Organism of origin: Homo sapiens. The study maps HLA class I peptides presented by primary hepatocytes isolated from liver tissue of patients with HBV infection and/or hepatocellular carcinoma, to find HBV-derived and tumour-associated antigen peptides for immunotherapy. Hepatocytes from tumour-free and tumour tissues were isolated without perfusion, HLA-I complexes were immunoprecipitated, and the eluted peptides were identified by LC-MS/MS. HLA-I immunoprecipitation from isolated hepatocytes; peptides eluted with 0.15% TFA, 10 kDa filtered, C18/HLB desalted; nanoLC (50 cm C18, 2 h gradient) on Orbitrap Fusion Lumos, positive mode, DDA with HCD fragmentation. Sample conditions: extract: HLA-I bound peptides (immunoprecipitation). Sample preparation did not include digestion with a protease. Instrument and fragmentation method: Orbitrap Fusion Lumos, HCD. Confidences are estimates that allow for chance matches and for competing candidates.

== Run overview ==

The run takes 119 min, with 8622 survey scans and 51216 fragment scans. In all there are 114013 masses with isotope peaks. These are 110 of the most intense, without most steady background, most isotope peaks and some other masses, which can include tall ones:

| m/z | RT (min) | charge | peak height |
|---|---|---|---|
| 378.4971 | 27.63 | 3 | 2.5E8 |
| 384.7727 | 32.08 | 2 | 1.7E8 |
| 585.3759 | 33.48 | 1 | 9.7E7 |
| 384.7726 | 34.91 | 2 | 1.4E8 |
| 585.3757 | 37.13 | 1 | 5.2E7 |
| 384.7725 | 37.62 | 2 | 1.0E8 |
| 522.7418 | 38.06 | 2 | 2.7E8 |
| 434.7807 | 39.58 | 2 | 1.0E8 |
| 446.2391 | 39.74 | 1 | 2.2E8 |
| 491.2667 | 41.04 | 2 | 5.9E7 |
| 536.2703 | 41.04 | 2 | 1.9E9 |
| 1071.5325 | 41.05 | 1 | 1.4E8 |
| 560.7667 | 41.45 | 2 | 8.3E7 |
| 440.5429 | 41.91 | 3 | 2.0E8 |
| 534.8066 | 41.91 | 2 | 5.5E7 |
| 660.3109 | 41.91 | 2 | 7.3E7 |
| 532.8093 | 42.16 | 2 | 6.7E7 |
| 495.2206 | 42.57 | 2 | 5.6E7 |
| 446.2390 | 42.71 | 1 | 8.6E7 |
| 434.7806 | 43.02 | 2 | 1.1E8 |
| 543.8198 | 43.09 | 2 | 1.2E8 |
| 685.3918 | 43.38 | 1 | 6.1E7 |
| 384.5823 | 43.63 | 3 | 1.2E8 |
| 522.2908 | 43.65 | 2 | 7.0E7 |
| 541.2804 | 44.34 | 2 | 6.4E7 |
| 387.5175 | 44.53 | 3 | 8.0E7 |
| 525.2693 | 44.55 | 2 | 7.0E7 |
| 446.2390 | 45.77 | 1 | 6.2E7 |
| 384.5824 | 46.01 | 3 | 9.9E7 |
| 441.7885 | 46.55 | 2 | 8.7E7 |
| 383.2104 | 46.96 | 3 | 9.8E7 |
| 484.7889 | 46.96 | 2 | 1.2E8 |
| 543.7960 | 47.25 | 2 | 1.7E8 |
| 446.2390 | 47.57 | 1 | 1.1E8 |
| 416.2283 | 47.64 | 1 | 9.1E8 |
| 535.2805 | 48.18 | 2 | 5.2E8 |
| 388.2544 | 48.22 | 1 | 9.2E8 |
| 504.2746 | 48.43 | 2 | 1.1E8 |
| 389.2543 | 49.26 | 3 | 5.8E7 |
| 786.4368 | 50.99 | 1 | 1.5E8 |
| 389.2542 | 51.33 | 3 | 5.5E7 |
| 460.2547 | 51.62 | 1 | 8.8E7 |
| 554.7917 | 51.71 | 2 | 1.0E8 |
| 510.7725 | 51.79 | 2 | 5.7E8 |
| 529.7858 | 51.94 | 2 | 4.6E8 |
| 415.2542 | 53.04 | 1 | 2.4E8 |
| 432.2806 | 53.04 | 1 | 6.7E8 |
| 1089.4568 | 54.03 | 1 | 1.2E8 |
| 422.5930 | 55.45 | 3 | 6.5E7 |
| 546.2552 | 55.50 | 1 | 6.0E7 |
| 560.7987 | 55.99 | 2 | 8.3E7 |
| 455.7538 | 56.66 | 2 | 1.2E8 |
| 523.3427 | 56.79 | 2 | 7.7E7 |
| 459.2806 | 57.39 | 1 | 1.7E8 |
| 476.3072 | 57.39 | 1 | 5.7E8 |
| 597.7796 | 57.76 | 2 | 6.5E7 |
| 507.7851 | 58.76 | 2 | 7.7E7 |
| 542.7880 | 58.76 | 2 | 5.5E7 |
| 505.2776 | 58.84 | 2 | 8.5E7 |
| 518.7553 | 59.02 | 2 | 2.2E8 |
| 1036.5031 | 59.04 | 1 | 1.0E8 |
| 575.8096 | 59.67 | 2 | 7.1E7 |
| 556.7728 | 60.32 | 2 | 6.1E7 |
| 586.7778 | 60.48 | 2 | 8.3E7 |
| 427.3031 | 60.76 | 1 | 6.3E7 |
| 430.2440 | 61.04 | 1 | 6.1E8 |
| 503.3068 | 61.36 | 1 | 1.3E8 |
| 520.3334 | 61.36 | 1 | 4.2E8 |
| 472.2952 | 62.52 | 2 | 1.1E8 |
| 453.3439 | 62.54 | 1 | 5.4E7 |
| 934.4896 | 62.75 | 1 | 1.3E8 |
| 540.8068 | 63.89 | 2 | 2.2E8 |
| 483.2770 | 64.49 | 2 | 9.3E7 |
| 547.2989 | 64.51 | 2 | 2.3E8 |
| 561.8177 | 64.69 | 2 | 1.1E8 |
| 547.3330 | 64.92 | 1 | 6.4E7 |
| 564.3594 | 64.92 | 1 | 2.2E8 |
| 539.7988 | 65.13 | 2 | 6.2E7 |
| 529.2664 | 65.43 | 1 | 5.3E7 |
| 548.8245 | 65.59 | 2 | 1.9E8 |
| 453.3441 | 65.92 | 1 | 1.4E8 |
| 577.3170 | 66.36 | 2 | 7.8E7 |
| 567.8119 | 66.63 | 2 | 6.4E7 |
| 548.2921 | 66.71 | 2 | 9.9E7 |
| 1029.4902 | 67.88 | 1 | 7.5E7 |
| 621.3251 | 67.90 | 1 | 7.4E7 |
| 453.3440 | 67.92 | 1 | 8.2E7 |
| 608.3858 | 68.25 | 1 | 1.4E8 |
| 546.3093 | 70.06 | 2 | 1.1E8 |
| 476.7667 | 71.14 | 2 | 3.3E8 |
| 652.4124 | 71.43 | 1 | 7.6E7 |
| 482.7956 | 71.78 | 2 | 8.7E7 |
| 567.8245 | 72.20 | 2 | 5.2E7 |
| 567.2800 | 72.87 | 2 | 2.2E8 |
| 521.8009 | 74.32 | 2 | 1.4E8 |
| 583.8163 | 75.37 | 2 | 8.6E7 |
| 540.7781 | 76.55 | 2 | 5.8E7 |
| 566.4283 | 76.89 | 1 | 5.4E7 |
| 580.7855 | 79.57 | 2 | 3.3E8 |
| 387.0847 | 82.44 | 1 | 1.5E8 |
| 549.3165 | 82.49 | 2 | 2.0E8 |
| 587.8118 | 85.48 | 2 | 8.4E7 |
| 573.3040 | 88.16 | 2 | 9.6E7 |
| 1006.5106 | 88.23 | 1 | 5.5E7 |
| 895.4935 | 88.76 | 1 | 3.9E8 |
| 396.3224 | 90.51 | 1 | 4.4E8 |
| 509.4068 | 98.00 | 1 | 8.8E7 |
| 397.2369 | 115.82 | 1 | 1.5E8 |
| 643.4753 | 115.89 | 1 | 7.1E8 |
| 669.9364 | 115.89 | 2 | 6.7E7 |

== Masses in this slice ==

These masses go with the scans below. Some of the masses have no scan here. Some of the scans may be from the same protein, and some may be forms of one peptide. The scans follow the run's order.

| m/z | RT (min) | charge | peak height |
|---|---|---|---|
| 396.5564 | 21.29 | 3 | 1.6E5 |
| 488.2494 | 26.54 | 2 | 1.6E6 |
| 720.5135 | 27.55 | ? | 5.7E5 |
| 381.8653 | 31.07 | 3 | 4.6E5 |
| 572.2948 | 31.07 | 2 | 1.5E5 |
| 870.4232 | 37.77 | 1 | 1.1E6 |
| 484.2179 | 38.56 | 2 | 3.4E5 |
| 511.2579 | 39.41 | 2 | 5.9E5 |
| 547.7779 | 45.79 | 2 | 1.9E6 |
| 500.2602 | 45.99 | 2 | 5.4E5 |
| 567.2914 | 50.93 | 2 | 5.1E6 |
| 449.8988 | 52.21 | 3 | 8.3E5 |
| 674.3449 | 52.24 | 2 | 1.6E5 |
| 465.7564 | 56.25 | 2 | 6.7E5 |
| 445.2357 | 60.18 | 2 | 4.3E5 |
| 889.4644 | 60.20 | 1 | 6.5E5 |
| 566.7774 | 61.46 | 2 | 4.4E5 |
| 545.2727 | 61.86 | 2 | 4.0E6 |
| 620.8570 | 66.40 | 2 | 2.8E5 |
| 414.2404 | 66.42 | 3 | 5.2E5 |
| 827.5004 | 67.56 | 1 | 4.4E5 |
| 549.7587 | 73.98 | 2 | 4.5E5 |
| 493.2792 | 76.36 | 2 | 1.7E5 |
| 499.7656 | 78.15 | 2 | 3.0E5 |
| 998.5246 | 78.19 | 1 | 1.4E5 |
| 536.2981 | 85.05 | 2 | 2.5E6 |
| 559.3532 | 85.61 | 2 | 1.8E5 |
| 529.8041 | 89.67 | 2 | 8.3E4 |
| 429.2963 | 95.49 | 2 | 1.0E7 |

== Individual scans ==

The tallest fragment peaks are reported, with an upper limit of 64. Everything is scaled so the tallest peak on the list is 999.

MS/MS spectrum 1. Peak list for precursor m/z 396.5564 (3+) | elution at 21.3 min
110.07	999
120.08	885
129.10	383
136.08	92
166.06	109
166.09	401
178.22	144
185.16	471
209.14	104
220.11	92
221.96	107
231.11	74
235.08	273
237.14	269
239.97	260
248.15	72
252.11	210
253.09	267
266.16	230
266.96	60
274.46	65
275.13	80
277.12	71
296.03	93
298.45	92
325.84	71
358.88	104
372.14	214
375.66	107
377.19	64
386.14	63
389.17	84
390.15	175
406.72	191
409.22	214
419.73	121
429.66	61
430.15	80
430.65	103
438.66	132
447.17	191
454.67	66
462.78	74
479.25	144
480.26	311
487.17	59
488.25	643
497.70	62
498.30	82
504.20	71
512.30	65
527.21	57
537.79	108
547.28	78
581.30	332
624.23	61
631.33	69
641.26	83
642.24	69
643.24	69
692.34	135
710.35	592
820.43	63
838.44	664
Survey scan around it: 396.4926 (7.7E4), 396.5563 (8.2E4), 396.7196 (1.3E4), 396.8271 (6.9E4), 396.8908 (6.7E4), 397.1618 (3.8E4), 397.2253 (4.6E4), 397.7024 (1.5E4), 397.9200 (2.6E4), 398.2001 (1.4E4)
ID: LVHKETAARY
ID confidence: confident, 99%
Source protein: SH3 domain-binding protein 5 (SH3BP5, O60239)
Peak assignments:
110.07	imm H
136.08	imm Y
185.16	a2
209.14	int VH-CO
237.14	int VH
266.16	int HK
325.84	y8+++
409.22	y3
419.73	y7++
479.25	y8-H2O++
480.26	y4
488.25	y8++
537.79	y9++
581.30	y5
692.34	y6-H2O
710.35	y6
820.43	y7-H2O
838.44	y7

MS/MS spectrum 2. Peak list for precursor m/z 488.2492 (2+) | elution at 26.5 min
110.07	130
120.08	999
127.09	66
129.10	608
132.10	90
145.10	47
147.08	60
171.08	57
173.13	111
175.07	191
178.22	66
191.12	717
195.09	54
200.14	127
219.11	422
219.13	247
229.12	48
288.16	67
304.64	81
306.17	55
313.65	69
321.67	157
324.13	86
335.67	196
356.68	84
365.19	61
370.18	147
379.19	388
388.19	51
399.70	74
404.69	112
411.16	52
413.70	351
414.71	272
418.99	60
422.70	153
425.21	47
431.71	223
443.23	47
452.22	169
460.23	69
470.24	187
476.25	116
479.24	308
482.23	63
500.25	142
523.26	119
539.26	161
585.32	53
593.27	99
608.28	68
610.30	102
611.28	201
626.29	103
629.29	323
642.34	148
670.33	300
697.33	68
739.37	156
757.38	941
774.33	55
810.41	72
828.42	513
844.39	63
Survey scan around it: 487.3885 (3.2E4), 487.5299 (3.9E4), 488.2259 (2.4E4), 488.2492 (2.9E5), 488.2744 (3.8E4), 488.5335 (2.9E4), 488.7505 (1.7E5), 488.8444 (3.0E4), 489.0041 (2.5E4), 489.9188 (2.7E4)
ID: FAKEGHSSL
ID confidence: confident, 99%
Source protein: Solute carrier organic anion transporter family member 1B1 (SLCO1B1, Q9Y6L6) (or a close relative)
Peak assignments:
110.07	imm H
120.08	imm F
132.10	y1
147.08	int SS-CO
175.07	int SS
191.12	a2
195.09	int GH
200.14	int AK
219.11	b2
219.13	y2
288.16	y3-H2O
306.17	y3
324.13	int EGH
335.67	b6++
370.18	b7-H2O++
379.19	y7++
411.16	int EGHS
413.70	b8-H2O++
414.71	y8++
422.70	b8++
425.21	y4-H2O
443.23	y4
452.22	int KEGH
476.25	b4
479.24	precursor-H2O++
482.23	y5-H2O
500.25	y5
611.28	y6-H2O
629.29	y6
642.34	a6
670.33	b6
739.37	y7-H2O
757.38	y7
810.41	y8-H2O
828.42	y8
844.39	b8

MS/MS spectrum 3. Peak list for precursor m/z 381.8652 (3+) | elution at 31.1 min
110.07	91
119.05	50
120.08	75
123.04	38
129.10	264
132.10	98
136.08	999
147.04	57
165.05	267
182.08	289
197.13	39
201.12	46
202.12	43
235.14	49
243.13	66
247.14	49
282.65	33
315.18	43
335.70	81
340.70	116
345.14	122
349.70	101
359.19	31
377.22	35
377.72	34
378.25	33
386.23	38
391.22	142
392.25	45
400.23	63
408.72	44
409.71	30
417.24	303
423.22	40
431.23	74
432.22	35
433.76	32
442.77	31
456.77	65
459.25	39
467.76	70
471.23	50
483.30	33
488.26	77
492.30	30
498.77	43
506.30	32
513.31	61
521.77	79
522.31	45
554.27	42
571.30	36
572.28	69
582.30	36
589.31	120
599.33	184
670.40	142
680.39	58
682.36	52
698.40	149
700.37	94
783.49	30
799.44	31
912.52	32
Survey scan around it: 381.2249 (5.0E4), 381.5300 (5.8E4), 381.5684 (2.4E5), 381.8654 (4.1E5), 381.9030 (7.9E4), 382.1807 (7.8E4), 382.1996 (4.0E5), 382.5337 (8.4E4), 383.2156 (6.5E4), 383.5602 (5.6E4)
ID: TGREQKVYY
ID confidence: confident, 98%
Source protein: Tuftelin-interacting protein 11 (TFIP11, Q9UBB9)
Peak assignments:
136.08	imm Y
182.08	y1
315.18	b3
345.14	y2
391.22	b7-H2O++
400.23	b7++
471.23	int GREQ
521.77	y8++
554.27	b5-H2O
572.28	b5
682.36	b6-H2O
700.37	b6
799.44	b7

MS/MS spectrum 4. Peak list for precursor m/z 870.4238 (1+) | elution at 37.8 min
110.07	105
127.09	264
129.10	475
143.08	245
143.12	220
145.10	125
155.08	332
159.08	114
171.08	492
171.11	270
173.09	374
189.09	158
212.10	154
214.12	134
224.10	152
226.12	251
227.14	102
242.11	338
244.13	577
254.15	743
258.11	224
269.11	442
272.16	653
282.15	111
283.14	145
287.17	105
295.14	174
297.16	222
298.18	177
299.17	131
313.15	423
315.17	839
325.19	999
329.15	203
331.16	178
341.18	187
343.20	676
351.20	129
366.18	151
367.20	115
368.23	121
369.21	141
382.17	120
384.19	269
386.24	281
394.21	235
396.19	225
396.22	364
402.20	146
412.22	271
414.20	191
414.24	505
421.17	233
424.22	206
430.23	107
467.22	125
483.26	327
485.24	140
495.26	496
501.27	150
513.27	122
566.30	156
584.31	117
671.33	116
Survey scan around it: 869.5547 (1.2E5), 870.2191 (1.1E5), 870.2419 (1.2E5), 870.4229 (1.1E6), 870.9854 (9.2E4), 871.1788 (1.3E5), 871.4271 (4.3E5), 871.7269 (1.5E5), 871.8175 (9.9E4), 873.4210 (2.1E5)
ID: AVTAASTSY
ID confidence: confident, 99%
Source protein: RNA-binding protein 4 (RBM4, Q9BWF3)
Peak assignments:
143.12	a2
171.11	b2
226.12	int TAA-H2O
244.13	int TAA
269.11	y2
272.16	b3
325.19	b4-H2O
331.16	int TAAS
343.20	b4
386.24	a5
396.22	b5-H2O
414.24	b5
483.26	b6-H2O
501.27	b6
584.31	b7-H2O
671.33	b8-H2O

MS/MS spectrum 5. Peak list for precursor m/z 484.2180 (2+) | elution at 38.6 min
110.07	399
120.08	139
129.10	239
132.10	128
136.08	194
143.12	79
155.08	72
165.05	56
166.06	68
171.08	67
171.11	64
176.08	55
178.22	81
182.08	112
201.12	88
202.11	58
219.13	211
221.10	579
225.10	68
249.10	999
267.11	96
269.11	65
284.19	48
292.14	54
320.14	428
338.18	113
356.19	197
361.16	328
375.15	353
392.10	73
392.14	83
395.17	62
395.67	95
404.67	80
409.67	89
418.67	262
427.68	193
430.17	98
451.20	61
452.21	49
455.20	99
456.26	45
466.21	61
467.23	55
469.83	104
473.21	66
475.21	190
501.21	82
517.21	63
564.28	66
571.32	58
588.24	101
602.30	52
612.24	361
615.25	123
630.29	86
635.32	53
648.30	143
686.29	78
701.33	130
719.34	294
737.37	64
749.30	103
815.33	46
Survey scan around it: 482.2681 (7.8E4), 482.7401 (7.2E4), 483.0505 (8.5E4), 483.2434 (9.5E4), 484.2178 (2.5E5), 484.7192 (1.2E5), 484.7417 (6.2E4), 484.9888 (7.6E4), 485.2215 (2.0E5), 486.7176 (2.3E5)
ID: [-17.0265]-QHAYEHSL
ID confidence: confident, 99%
Source protein: Perilipin-3 (PLIN3, O60664)
Peak assignments:
110.07	imm H
132.10	y1
136.08	imm Y
201.12	y2-H2O
219.13	y2
221.10	a2
225.10	int HS
249.10	b2
267.11	int EH
292.14	a3
320.14	b3
338.18	y3-H2O
356.19	y3
375.15	b6++
409.67	b7-H2O++
418.67	b7++
430.17	int YEH
467.23	y4-H2O
475.21	precursor-H2O++
501.21	int HAYE
517.21	int YEHS
612.24	b5
630.29	y5-H2O
648.30	y5
701.33	y6-H2O
719.34	y6
749.30	b6

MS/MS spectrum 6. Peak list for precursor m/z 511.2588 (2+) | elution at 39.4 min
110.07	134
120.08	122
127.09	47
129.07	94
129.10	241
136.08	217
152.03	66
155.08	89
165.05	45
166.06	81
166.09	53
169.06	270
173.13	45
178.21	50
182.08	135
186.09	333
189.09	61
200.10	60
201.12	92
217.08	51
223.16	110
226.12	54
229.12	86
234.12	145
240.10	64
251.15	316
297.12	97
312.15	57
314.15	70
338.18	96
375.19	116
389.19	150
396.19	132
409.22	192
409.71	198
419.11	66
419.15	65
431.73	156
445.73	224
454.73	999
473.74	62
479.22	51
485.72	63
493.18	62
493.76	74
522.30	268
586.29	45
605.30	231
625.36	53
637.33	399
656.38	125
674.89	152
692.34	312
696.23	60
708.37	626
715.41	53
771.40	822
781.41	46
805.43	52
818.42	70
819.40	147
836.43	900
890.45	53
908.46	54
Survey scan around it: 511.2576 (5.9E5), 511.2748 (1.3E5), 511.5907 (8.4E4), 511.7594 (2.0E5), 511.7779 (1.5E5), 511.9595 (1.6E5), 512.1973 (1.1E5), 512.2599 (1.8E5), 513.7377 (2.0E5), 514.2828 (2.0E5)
ID: GQQADLARY
ID confidence: confident, 99%
Source protein: Cadherin-related family member 5 (CDHR5, Q9HBB8)
Peak assignments:
136.08	imm Y
169.06	b2-NH3
182.08	y1
186.09	b2
297.12	b3-NH3
314.15	b3
338.18	y2
409.22	y3
409.71	y7-H2O++
473.74	y8-H2O++
522.30	y4
637.33	y5
708.37	y6
818.42	y7-H2O
819.40	y7-NH3
836.43	y7

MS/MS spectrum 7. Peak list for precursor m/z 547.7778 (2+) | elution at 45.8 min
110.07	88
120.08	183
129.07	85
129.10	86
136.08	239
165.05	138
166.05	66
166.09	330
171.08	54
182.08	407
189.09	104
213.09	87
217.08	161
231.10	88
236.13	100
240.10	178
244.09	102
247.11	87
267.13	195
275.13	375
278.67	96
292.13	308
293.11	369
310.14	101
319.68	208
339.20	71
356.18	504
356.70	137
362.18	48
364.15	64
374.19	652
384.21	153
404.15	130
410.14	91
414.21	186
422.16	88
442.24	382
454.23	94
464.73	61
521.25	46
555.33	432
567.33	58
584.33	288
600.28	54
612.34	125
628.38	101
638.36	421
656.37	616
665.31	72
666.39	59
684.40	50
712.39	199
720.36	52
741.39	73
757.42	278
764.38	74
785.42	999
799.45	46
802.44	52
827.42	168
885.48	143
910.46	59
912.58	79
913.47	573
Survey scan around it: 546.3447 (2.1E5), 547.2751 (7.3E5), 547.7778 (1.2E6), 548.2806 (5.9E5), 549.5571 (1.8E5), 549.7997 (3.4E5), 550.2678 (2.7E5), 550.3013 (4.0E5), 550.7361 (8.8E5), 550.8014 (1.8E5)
ID: RVADLTEQY
ID confidence: confident, 99%
Source protein: RNA-binding protein 4 (RBM4, Q9BWF3)
Peak assignments:
136.08	imm Y
182.08	y1
213.09	int TE-H2O
231.10	int TE
292.13	y2-H2O
293.11	y2-NH3
310.14	y2
319.68	b6-H2O++
384.21	b7-H2O++
422.16	y3-NH3
442.24	b4
555.33	b5
628.38	a6
638.36	b6-H2O
656.37	b6
757.42	a7
785.42	b7
885.48	a8
913.47	b8

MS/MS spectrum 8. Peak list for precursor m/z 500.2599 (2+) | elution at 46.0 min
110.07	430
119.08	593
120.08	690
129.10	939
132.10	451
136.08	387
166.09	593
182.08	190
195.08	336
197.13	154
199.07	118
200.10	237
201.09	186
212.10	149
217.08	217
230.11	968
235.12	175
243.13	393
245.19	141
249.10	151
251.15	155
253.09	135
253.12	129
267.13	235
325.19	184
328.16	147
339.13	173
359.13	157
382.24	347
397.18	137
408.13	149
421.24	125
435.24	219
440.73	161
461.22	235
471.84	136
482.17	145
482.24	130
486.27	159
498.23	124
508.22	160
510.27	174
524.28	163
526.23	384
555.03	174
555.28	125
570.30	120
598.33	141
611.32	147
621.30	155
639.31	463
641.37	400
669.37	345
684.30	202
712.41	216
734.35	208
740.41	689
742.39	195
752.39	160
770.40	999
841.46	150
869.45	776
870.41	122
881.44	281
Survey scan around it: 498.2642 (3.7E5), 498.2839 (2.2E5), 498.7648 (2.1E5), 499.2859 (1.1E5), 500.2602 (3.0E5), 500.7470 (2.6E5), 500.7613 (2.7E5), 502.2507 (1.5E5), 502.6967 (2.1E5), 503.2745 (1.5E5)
ID: TQESTAHLL
ID confidence: confident, 99%
Source protein: Dual E2 ubiquitin-conjugating enzyme/E3 ubiquitin-protein ligase BIRC6 (BIRC6, Q9NR09)
Peak assignments:
110.07	imm H
132.10	y1
212.10	b2-H2O
230.11	b2
245.19	y2
382.24	y3
397.18	int STAH
440.73	y8-H2O++
641.37	y6
752.39	y7-H2O
770.40	y7
881.44	y8-NH3

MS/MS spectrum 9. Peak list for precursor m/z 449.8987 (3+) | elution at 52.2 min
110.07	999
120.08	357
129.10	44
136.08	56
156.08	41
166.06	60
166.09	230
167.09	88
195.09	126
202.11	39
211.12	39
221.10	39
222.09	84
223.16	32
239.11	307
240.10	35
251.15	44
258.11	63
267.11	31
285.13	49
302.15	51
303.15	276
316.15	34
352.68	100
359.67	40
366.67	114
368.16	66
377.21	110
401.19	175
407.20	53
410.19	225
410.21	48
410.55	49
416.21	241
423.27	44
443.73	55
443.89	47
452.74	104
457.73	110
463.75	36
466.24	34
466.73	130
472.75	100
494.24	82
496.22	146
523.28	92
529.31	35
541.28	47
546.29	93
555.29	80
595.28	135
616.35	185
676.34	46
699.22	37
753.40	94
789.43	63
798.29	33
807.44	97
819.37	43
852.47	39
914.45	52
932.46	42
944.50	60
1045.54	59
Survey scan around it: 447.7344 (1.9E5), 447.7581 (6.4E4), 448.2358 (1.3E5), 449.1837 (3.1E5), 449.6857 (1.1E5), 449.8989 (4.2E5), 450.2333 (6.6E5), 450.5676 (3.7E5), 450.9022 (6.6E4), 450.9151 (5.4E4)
ID: THEQVHSILHF
ID confidence: confident, 99%
Source protein: Heparin cofactor 2 (SERPIND1, P05546)
Peak assignments:
110.07	imm H
120.08	imm F
166.09	y1
211.12	a2
221.10	b2-H2O
223.16	int LH-CO
239.11	b2
240.10	b4-NH3++
251.15	int LH
258.11	int EQ
267.11	int HE
285.13	y2-H2O
303.15	y2
366.67	b6++
368.16	b3
377.21	y6++
401.19	b7-H2O++
410.19	b7++
416.21	y10+++
443.89	precursor-H2O+++
457.73	b8-H2O++
466.73	b8++
494.24	int HEQV
496.22	b4
523.28	b9++
529.31	y4
546.29	y9-H2O++
555.29	y9++
595.28	b5
616.35	y5
753.40	y6
819.37	b7
852.47	y7
914.45	b8-H2O
932.46	b8
1045.54	b9

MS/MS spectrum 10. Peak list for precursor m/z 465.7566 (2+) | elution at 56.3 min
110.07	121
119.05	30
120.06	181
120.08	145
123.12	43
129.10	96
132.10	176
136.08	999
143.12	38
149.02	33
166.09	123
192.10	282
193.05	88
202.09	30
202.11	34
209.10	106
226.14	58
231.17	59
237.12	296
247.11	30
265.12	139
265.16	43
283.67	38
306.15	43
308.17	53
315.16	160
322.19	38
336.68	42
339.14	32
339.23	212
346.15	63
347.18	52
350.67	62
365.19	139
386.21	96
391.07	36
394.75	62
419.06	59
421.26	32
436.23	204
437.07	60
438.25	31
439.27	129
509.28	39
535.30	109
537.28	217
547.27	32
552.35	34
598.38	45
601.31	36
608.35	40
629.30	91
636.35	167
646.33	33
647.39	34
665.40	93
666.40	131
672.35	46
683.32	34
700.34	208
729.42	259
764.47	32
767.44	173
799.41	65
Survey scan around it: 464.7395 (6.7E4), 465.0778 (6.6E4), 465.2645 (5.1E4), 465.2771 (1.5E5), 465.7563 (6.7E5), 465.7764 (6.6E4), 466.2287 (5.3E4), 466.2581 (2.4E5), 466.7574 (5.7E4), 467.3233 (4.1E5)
ID: YTNLHAVL
ID confidence: confident, 99%
Source protein: Prostacyclin synthase (PTGIS, Q16647)
Peak assignments:
110.07	imm H
132.10	y1
136.08	imm Y
209.10	int HA
231.17	y2
237.12	a2
247.11	b2-H2O
265.12	b2
306.15	b5-H2O++
308.17	int HAV
315.16	b5++
322.19	int LHA
350.67	b6++
365.19	int NLH
421.26	y4-H2O
436.23	int NLHA
439.27	y4
552.35	y5
601.31	a5
629.30	b5
666.40	y6
672.35	a6
683.32	b6-NH3
700.34	b6
767.44	y7
799.41	b7

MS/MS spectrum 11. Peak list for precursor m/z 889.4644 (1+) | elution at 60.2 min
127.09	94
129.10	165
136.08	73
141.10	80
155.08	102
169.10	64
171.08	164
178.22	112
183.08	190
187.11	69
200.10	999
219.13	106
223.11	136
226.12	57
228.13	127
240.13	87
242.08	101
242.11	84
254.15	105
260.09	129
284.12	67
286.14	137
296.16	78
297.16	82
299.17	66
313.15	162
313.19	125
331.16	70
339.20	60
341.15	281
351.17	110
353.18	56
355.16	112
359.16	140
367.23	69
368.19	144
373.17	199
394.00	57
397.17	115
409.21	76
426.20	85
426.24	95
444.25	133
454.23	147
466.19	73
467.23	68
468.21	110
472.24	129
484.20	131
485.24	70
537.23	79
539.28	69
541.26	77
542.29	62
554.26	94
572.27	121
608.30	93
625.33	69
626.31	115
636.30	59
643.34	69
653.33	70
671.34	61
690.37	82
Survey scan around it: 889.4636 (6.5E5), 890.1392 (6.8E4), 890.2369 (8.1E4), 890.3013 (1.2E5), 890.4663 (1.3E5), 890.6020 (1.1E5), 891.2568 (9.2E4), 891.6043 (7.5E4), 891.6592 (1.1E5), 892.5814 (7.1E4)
ID: AQIGDSVSL
ID confidence: confident, 99%
Source protein: Vascular cell adhesion protein 1 (VCAM1, P19320)
Peak assignments:
200.10	b2
219.13	y2
242.08	int GDS-H2O
260.09	int GDS
286.14	int IGD
299.17	int QIG
313.19	b3
353.18	b4-NH3
359.16	int GDSV
373.17	int IGDS
467.23	b5-H2O
468.21	b5-NH3
485.24	b5
554.26	b6-H2O
572.27	b6
643.34	a7
653.33	b7-H2O
671.34	b7
690.37	y7

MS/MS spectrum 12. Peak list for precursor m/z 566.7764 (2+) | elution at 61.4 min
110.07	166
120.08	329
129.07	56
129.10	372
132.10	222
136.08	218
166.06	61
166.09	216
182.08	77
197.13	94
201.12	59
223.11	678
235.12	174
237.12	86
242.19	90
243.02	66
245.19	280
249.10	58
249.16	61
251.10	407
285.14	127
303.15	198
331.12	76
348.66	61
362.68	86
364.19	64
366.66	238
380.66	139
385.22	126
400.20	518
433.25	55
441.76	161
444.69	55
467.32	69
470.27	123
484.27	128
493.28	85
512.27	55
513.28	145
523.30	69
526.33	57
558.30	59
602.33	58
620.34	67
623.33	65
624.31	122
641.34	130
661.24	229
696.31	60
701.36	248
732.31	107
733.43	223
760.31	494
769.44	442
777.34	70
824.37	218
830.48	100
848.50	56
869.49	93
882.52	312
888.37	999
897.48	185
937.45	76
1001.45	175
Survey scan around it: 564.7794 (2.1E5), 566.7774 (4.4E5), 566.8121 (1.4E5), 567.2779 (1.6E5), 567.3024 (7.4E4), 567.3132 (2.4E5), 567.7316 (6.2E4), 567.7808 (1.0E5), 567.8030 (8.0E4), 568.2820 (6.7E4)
ID: FHDM[+15.9949]GGVQLI
ID confidence: confident, 99%
Source protein: Dual E2 ubiquitin-conjugating enzyme/E3 ubiquitin-protein ligase BIRC6 (BIRC6, Q9NR09)
Peak assignments:
110.07	imm H
120.08	imm F
132.10	y1
245.19	y2
285.14	b2
331.12	b6++
380.66	b7++
444.69	b8++
661.24	b6
696.31	b7-CH4SO
732.31	a7
760.31	b7
824.37	b8-CH4SO
888.37	b8
937.45	b9-CH4SO
1001.45	b9

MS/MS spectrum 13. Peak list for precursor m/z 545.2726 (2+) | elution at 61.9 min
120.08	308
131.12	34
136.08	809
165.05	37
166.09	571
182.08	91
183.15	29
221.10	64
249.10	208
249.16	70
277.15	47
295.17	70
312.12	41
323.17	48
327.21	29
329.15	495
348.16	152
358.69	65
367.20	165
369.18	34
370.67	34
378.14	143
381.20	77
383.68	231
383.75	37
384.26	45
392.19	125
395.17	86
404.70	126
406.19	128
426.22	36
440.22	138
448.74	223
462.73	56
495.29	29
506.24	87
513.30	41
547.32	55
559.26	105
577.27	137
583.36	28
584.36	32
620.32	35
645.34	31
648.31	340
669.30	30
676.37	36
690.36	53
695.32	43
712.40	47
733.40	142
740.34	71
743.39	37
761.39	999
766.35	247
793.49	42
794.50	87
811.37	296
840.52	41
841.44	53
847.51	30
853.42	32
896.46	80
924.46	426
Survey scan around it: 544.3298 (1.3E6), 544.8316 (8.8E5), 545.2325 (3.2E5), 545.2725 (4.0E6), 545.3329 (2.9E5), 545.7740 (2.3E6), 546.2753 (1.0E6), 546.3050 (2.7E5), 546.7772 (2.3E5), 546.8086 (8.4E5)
ID: [-17.0265]-QHEKAALYF
ID confidence: confident, 99%
Source protein: Cell division cycle protein 23 homolog (CDC23, Q9UJX2)
Peak assignments:
120.08	imm F
136.08	imm Y
166.09	y1
221.10	a2
249.10	b2
249.16	int LY-CO
277.15	int LY
329.15	y2
378.14	b3
381.20	b7++
384.26	int KAAL
462.73	b8++
506.24	b4
559.26	b5-H2O
577.27	b5
620.32	a6
648.31	b6
712.40	y6
733.40	a7
743.39	b7-H2O
761.39	b7
841.44	y7
896.46	a8
924.46	b8

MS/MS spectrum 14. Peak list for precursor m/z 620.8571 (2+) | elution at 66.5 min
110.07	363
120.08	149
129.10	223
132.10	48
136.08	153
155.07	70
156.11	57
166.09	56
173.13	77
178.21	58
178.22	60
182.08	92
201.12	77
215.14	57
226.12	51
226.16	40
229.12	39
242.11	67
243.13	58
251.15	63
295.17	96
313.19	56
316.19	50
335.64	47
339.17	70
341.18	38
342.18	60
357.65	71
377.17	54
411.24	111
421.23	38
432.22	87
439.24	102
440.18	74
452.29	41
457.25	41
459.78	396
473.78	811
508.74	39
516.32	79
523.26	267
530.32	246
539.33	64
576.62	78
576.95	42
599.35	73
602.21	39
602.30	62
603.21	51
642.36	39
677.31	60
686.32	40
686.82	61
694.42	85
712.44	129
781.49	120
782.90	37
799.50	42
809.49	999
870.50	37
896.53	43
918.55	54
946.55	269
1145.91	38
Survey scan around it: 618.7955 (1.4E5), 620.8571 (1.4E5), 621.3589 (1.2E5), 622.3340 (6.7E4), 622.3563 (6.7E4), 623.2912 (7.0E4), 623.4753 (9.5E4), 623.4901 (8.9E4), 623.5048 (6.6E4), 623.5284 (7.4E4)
ID: SIERLPLHLY
ID confidence: confident, 99%
Source protein: E3 ubiquitin-protein ligase HECTD1 (HECTD1, Q9ULT8)
Peak assignments:
110.07	imm H
136.08	imm Y
173.13	a2
182.08	y1
201.12	b2
215.14	int IE-CO
243.13	int IE
251.15	int LH
295.17	y2
432.22	y3
473.78	b8++
530.32	b9++
599.35	b5
642.36	y5
781.49	a7
809.49	b7
918.55	a8
946.55	b8

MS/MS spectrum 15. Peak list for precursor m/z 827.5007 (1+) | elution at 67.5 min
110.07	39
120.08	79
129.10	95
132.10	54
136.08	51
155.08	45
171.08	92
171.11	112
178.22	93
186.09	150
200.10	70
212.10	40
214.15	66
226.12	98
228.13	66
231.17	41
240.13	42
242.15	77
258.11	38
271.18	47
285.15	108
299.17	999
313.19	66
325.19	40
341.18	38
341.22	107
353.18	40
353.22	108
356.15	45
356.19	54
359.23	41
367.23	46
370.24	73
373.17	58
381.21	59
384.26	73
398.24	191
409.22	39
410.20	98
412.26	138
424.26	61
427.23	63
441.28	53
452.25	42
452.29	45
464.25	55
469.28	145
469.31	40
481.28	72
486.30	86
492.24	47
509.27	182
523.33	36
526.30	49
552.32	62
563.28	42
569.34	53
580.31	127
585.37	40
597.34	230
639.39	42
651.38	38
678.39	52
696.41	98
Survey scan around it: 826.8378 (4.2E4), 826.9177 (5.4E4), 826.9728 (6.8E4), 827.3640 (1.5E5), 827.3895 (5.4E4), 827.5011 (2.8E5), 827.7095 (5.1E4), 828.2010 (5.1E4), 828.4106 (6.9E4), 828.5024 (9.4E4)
ID: VAQLGQVL
ID confidence: likely, 65%
Runners-up: LGLNAGAVI [unlikely, 20%]; GALGLGGAVL [unlikely, 5%]
The fragments do not clearly separate these candidates.
Peak assignments (first sequence):
132.10	y1
171.11	b2
231.17	y2
271.18	a3
285.15	int GQV
299.17	b3
313.19	int AQL
341.22	y3-H2O
359.23	y3
384.26	a4
398.24	y4-H2O
412.26	b4
427.23	int QLGQ
441.28	a5
452.25	b5-NH3
469.28	b5
569.34	a6
580.31	b6-NH3
597.34	b6
678.39	b7-H2O
696.41	b7

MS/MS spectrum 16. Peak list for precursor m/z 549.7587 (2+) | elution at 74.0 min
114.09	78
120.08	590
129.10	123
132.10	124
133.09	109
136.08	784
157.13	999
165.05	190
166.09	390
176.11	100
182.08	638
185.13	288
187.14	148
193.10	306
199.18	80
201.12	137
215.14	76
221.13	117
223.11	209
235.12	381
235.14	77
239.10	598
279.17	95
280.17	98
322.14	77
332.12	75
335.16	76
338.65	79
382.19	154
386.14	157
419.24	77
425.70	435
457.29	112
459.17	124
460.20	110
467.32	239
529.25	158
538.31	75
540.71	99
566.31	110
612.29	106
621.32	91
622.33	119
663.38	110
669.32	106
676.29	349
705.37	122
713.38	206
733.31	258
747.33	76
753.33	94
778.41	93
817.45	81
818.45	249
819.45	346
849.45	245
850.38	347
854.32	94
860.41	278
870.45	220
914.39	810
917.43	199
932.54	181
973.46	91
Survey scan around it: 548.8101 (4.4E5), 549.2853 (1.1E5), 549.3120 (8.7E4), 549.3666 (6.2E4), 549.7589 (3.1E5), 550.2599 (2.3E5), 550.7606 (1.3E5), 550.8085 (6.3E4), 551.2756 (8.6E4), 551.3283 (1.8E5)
ID: ALPHFFM[+15.9949]GY
ID confidence: confident, 99%
Source protein: Solute carrier organic anion transporter family member 1B1 (SLCO1B1, Q9Y6L6) (or a close relative)
Peak assignments:
120.08	imm F
136.08	imm Y
157.13	a2
182.08	y1
185.13	b2
235.12	int PH
239.10	y2
322.14	y3-CH4SO
382.19	int PHF
386.14	y3
419.24	b4
529.25	int PHFF
538.31	a5
566.31	b5
676.29	int PHFFM[+15.9949]
713.38	b6
733.31	int PHFFM[+15.9949]G
753.33	y6-CH4SO
860.41	b7
914.39	y7
917.43	b8

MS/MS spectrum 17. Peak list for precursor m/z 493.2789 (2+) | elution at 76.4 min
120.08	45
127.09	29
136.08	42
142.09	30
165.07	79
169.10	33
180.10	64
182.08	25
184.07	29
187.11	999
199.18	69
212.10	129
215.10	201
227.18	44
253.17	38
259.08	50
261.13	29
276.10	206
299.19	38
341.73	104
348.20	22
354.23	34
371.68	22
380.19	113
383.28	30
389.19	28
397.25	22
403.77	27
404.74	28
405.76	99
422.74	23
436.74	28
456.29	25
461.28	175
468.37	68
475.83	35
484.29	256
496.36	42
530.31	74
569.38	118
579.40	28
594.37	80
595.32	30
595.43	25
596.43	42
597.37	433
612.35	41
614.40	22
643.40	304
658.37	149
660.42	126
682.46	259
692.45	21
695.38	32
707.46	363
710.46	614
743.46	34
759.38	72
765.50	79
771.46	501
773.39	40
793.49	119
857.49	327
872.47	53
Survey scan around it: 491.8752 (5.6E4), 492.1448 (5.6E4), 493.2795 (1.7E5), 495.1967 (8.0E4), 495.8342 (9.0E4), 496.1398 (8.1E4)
ID: GAM[+15.9949]LLSHKL
ID confidence: probable, 95%
Source protein: Guanine nucleotide exchange factor subunit RIC1 (RIC1, Q4ADV7)
Peak assignments:
212.10	b3-CH4SO
276.10	b3
299.19	y5++
389.19	b4
461.28	precursor-CH4SO++
484.29	y4
597.37	y5
692.45	y6-H2O
710.46	y6
793.49	y7-CH4SO
857.49	y7

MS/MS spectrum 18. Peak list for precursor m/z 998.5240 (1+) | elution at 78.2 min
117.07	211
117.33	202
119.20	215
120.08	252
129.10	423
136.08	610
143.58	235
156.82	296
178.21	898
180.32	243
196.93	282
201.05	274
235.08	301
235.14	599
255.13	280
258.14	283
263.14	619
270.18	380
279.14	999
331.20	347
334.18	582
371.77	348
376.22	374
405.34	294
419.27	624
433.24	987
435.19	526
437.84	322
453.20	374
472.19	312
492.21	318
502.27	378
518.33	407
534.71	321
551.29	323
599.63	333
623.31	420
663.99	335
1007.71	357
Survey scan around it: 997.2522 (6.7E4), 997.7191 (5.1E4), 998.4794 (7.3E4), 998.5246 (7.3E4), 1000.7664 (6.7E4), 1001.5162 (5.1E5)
ID: VYLGLSSM[+15.9949]L
ID confidence: confident, 99%
Source protein: Solute carrier organic anion transporter family member 1B1 (SLCO1B1, Q9Y6L6)
Peak assignments:
136.08	imm Y
235.14	a2
258.14	int GLS
263.14	b2
279.14	y2
334.18	int YLG
376.22	b3
433.24	b4
435.19	y4-H2O
453.20	y4
623.31	y6

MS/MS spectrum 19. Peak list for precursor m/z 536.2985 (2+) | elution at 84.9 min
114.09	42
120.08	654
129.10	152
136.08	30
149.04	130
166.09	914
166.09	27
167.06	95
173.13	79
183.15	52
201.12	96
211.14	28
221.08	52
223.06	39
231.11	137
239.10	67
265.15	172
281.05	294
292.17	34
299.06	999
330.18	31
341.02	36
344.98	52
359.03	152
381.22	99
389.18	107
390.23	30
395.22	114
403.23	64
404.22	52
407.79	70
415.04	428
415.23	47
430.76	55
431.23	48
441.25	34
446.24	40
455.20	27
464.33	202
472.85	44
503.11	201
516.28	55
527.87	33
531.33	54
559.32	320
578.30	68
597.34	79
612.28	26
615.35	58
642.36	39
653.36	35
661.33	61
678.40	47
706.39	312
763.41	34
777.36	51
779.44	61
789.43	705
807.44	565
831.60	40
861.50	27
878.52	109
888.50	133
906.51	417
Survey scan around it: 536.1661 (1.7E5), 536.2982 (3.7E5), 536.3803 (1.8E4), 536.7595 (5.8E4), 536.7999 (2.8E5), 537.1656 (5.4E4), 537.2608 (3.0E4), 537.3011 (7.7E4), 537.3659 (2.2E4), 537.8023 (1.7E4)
ID: KYGPIFTVF
ID confidence: confident, 99%
Source protein: 24-hydroxycholesterol 7-alpha-hydroxylase (CYP39A1, Q9NYL5)
Peak assignments:
120.08	imm F
136.08	imm Y
166.09	y1
173.13	int TV-CO
183.15	int PI-CO
201.12	int TV
211.14	int PI
265.15	y2
292.17	b2
395.22	b7-H2O++
404.22	b7++
415.23	int GPIF
431.23	int YGPI
446.24	b4
531.33	a5
559.32	b5
678.40	a6
706.39	b6
779.44	a7
789.43	b7-H2O
807.44	b7
878.52	a8
888.50	b8-H2O
906.51	b8

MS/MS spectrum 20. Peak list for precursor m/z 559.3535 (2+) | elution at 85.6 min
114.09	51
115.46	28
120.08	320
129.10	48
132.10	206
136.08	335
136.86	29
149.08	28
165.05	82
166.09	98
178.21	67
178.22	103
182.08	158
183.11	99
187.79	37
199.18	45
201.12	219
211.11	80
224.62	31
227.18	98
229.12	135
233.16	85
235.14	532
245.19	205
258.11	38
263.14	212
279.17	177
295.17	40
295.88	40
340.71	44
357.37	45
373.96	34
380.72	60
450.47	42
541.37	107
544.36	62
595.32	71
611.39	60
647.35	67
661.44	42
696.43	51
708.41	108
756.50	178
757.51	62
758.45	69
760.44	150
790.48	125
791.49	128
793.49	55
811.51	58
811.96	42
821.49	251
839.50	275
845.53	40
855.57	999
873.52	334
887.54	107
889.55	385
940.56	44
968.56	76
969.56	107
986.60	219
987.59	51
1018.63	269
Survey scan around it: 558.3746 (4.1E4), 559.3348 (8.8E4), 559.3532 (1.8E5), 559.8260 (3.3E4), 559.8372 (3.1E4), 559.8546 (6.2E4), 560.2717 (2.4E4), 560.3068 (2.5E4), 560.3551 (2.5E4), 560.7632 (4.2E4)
ID: VYVERILLL
ID confidence: confident, 99%
Source protein: Nondiscriminating glutamyl-tRNA synthetase EARS2, mitochondrial (EARS2, Q5JPH6)
Peak assignments:
114.09	y1-H2O
132.10	y1
136.08	imm Y
201.12	int VE-CO
211.11	int VE-H2O
227.18	y2-H2O
229.12	int VE
235.14	a2
245.19	y2
263.14	b2
380.72	b6++
647.35	b5
756.50	y6
760.44	b6
845.53	a7
855.57	y7
873.52	b7
986.60	b8
1018.63	y8

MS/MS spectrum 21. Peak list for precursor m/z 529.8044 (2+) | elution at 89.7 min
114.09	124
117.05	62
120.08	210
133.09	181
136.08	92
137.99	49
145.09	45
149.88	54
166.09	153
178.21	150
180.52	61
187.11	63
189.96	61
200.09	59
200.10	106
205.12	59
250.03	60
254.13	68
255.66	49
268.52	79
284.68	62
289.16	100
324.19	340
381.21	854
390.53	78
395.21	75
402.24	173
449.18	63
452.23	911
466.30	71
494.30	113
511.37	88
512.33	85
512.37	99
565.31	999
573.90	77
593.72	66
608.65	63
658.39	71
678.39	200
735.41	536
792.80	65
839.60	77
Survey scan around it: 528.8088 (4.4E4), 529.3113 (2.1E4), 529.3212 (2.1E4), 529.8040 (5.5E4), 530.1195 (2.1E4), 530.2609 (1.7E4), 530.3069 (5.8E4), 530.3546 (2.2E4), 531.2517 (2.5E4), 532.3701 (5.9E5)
ID: [-17.0265]-QIVGLYNRL
ID confidence: confident, 99%
Source protein: Plakophilin-3 (PKP3, Q9Y446)
Peak assignments:
114.09	y1-H2O
136.08	imm Y
324.19	b3
381.21	b4
402.24	y3
466.30	a5
494.30	b5
565.31	y4
678.39	y5
735.41	y6

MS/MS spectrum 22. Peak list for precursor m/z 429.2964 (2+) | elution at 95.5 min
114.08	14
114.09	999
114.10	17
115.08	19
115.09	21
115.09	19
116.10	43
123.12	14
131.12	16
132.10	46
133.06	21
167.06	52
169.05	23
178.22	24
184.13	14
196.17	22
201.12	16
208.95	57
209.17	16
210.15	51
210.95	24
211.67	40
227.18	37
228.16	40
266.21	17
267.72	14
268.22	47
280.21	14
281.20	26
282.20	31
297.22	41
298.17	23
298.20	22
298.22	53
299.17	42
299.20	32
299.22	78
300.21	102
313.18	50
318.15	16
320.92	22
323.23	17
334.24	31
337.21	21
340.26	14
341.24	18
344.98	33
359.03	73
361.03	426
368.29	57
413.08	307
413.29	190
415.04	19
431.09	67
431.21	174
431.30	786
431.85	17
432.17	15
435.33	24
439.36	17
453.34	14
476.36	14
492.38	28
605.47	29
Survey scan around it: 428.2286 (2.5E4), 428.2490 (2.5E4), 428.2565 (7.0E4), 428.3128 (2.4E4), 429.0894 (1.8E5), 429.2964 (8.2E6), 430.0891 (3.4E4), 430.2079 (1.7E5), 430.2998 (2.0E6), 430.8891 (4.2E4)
ID: no reliable match

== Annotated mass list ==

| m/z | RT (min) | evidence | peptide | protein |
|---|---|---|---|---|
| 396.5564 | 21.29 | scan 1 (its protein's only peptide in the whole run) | LVHKETAARY | SH3BP5 (rests on one peptide) |
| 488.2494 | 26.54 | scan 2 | FAKEGHSSL | SLCO1B1 (or a close relative) |
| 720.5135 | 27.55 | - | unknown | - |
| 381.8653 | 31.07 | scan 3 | TGREQKVYY | TFIP11 |
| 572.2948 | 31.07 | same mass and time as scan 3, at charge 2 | TGREQKVYY | TFIP11 |
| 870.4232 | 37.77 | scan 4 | AVTAASTSY | RBM4 |
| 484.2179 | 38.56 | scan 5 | [-17.0265]-QHAYEHSL | PLIN3 |
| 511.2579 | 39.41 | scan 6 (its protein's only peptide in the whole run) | GQQADLARY | CDHR5 (rests on one peptide) |
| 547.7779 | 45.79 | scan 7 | RVADLTEQY | RBM4 |
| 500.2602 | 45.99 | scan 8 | TQESTAHLL | BIRC6 |
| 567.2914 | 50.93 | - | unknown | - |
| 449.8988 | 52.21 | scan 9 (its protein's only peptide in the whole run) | THEQVHSILHF | SERPIND1 (rests on one peptide) |
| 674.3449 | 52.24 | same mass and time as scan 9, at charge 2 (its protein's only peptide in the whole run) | THEQVHSILHF | SERPIND1 (rests on one peptide) |
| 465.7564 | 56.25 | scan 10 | YTNLHAVL | PTGIS |
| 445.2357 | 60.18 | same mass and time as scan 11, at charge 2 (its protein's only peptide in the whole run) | AQIGDSVSL | VCAM1 (rests on one peptide) |
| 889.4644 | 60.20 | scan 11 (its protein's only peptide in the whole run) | AQIGDSVSL | VCAM1 (rests on one peptide) |
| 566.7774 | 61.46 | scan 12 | FHDM[+15.9949]GGVQLI | BIRC6 |
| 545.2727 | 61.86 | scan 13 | [-17.0265]-QHEKAALYF | CDC23 |
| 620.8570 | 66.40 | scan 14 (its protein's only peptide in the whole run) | SIERLPLHLY | HECTD1 (rests on one peptide) |
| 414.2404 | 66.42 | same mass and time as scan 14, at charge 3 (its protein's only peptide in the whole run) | SIERLPLHLY | HECTD1 (rests on one peptide) |
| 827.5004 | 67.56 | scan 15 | VAQLGQVL (uncertain) | - |
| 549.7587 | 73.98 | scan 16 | ALPHFFM[+15.9949]GY | SLCO1B1 (or a close relative) |
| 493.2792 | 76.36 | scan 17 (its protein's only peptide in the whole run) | GAM[+15.9949]LLSHKL | RIC1 (rests on one peptide) |
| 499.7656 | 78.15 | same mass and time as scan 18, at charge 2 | VYLGLSSM[+15.9949]L | SLCO1B1 |
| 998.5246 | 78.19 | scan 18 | VYLGLSSM[+15.9949]L | SLCO1B1 |
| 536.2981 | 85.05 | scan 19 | KYGPIFTVF | CYP39A1 |
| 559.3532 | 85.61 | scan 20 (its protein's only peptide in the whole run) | VYVERILLL | EARS2 (rests on one peptide) |
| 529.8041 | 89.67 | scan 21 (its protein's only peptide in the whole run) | [-17.0265]-QIVGLYNRL | PKP3 (rests on one peptide) |
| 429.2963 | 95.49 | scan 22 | unknown | - |

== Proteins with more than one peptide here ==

- Scans 2, 16 and 18: 3 peptides of Solute carrier organic anion transporter family member 1B1 (SLCO1B1, Q9Y6L6). These scans cover residues 112-120, 199-207 and 624-632 of its 691 residues. 2 of the peptides could also come from a close relative.
- Scans 4 and 7: 2 peptides of RNA-binding protein 4 (RBM4, Q9BWF3). These scans cover residues 182-190 and 295-303 of its 364 residues.
- Scans 8 and 12: 2 peptides of Dual E2 ubiquitin-conjugating enzyme/E3 ubiquitin-protein ligase BIRC6 (BIRC6, Q9NR09). These scans cover residues 2744-2752 and 3098-3107 of its 4857 residues.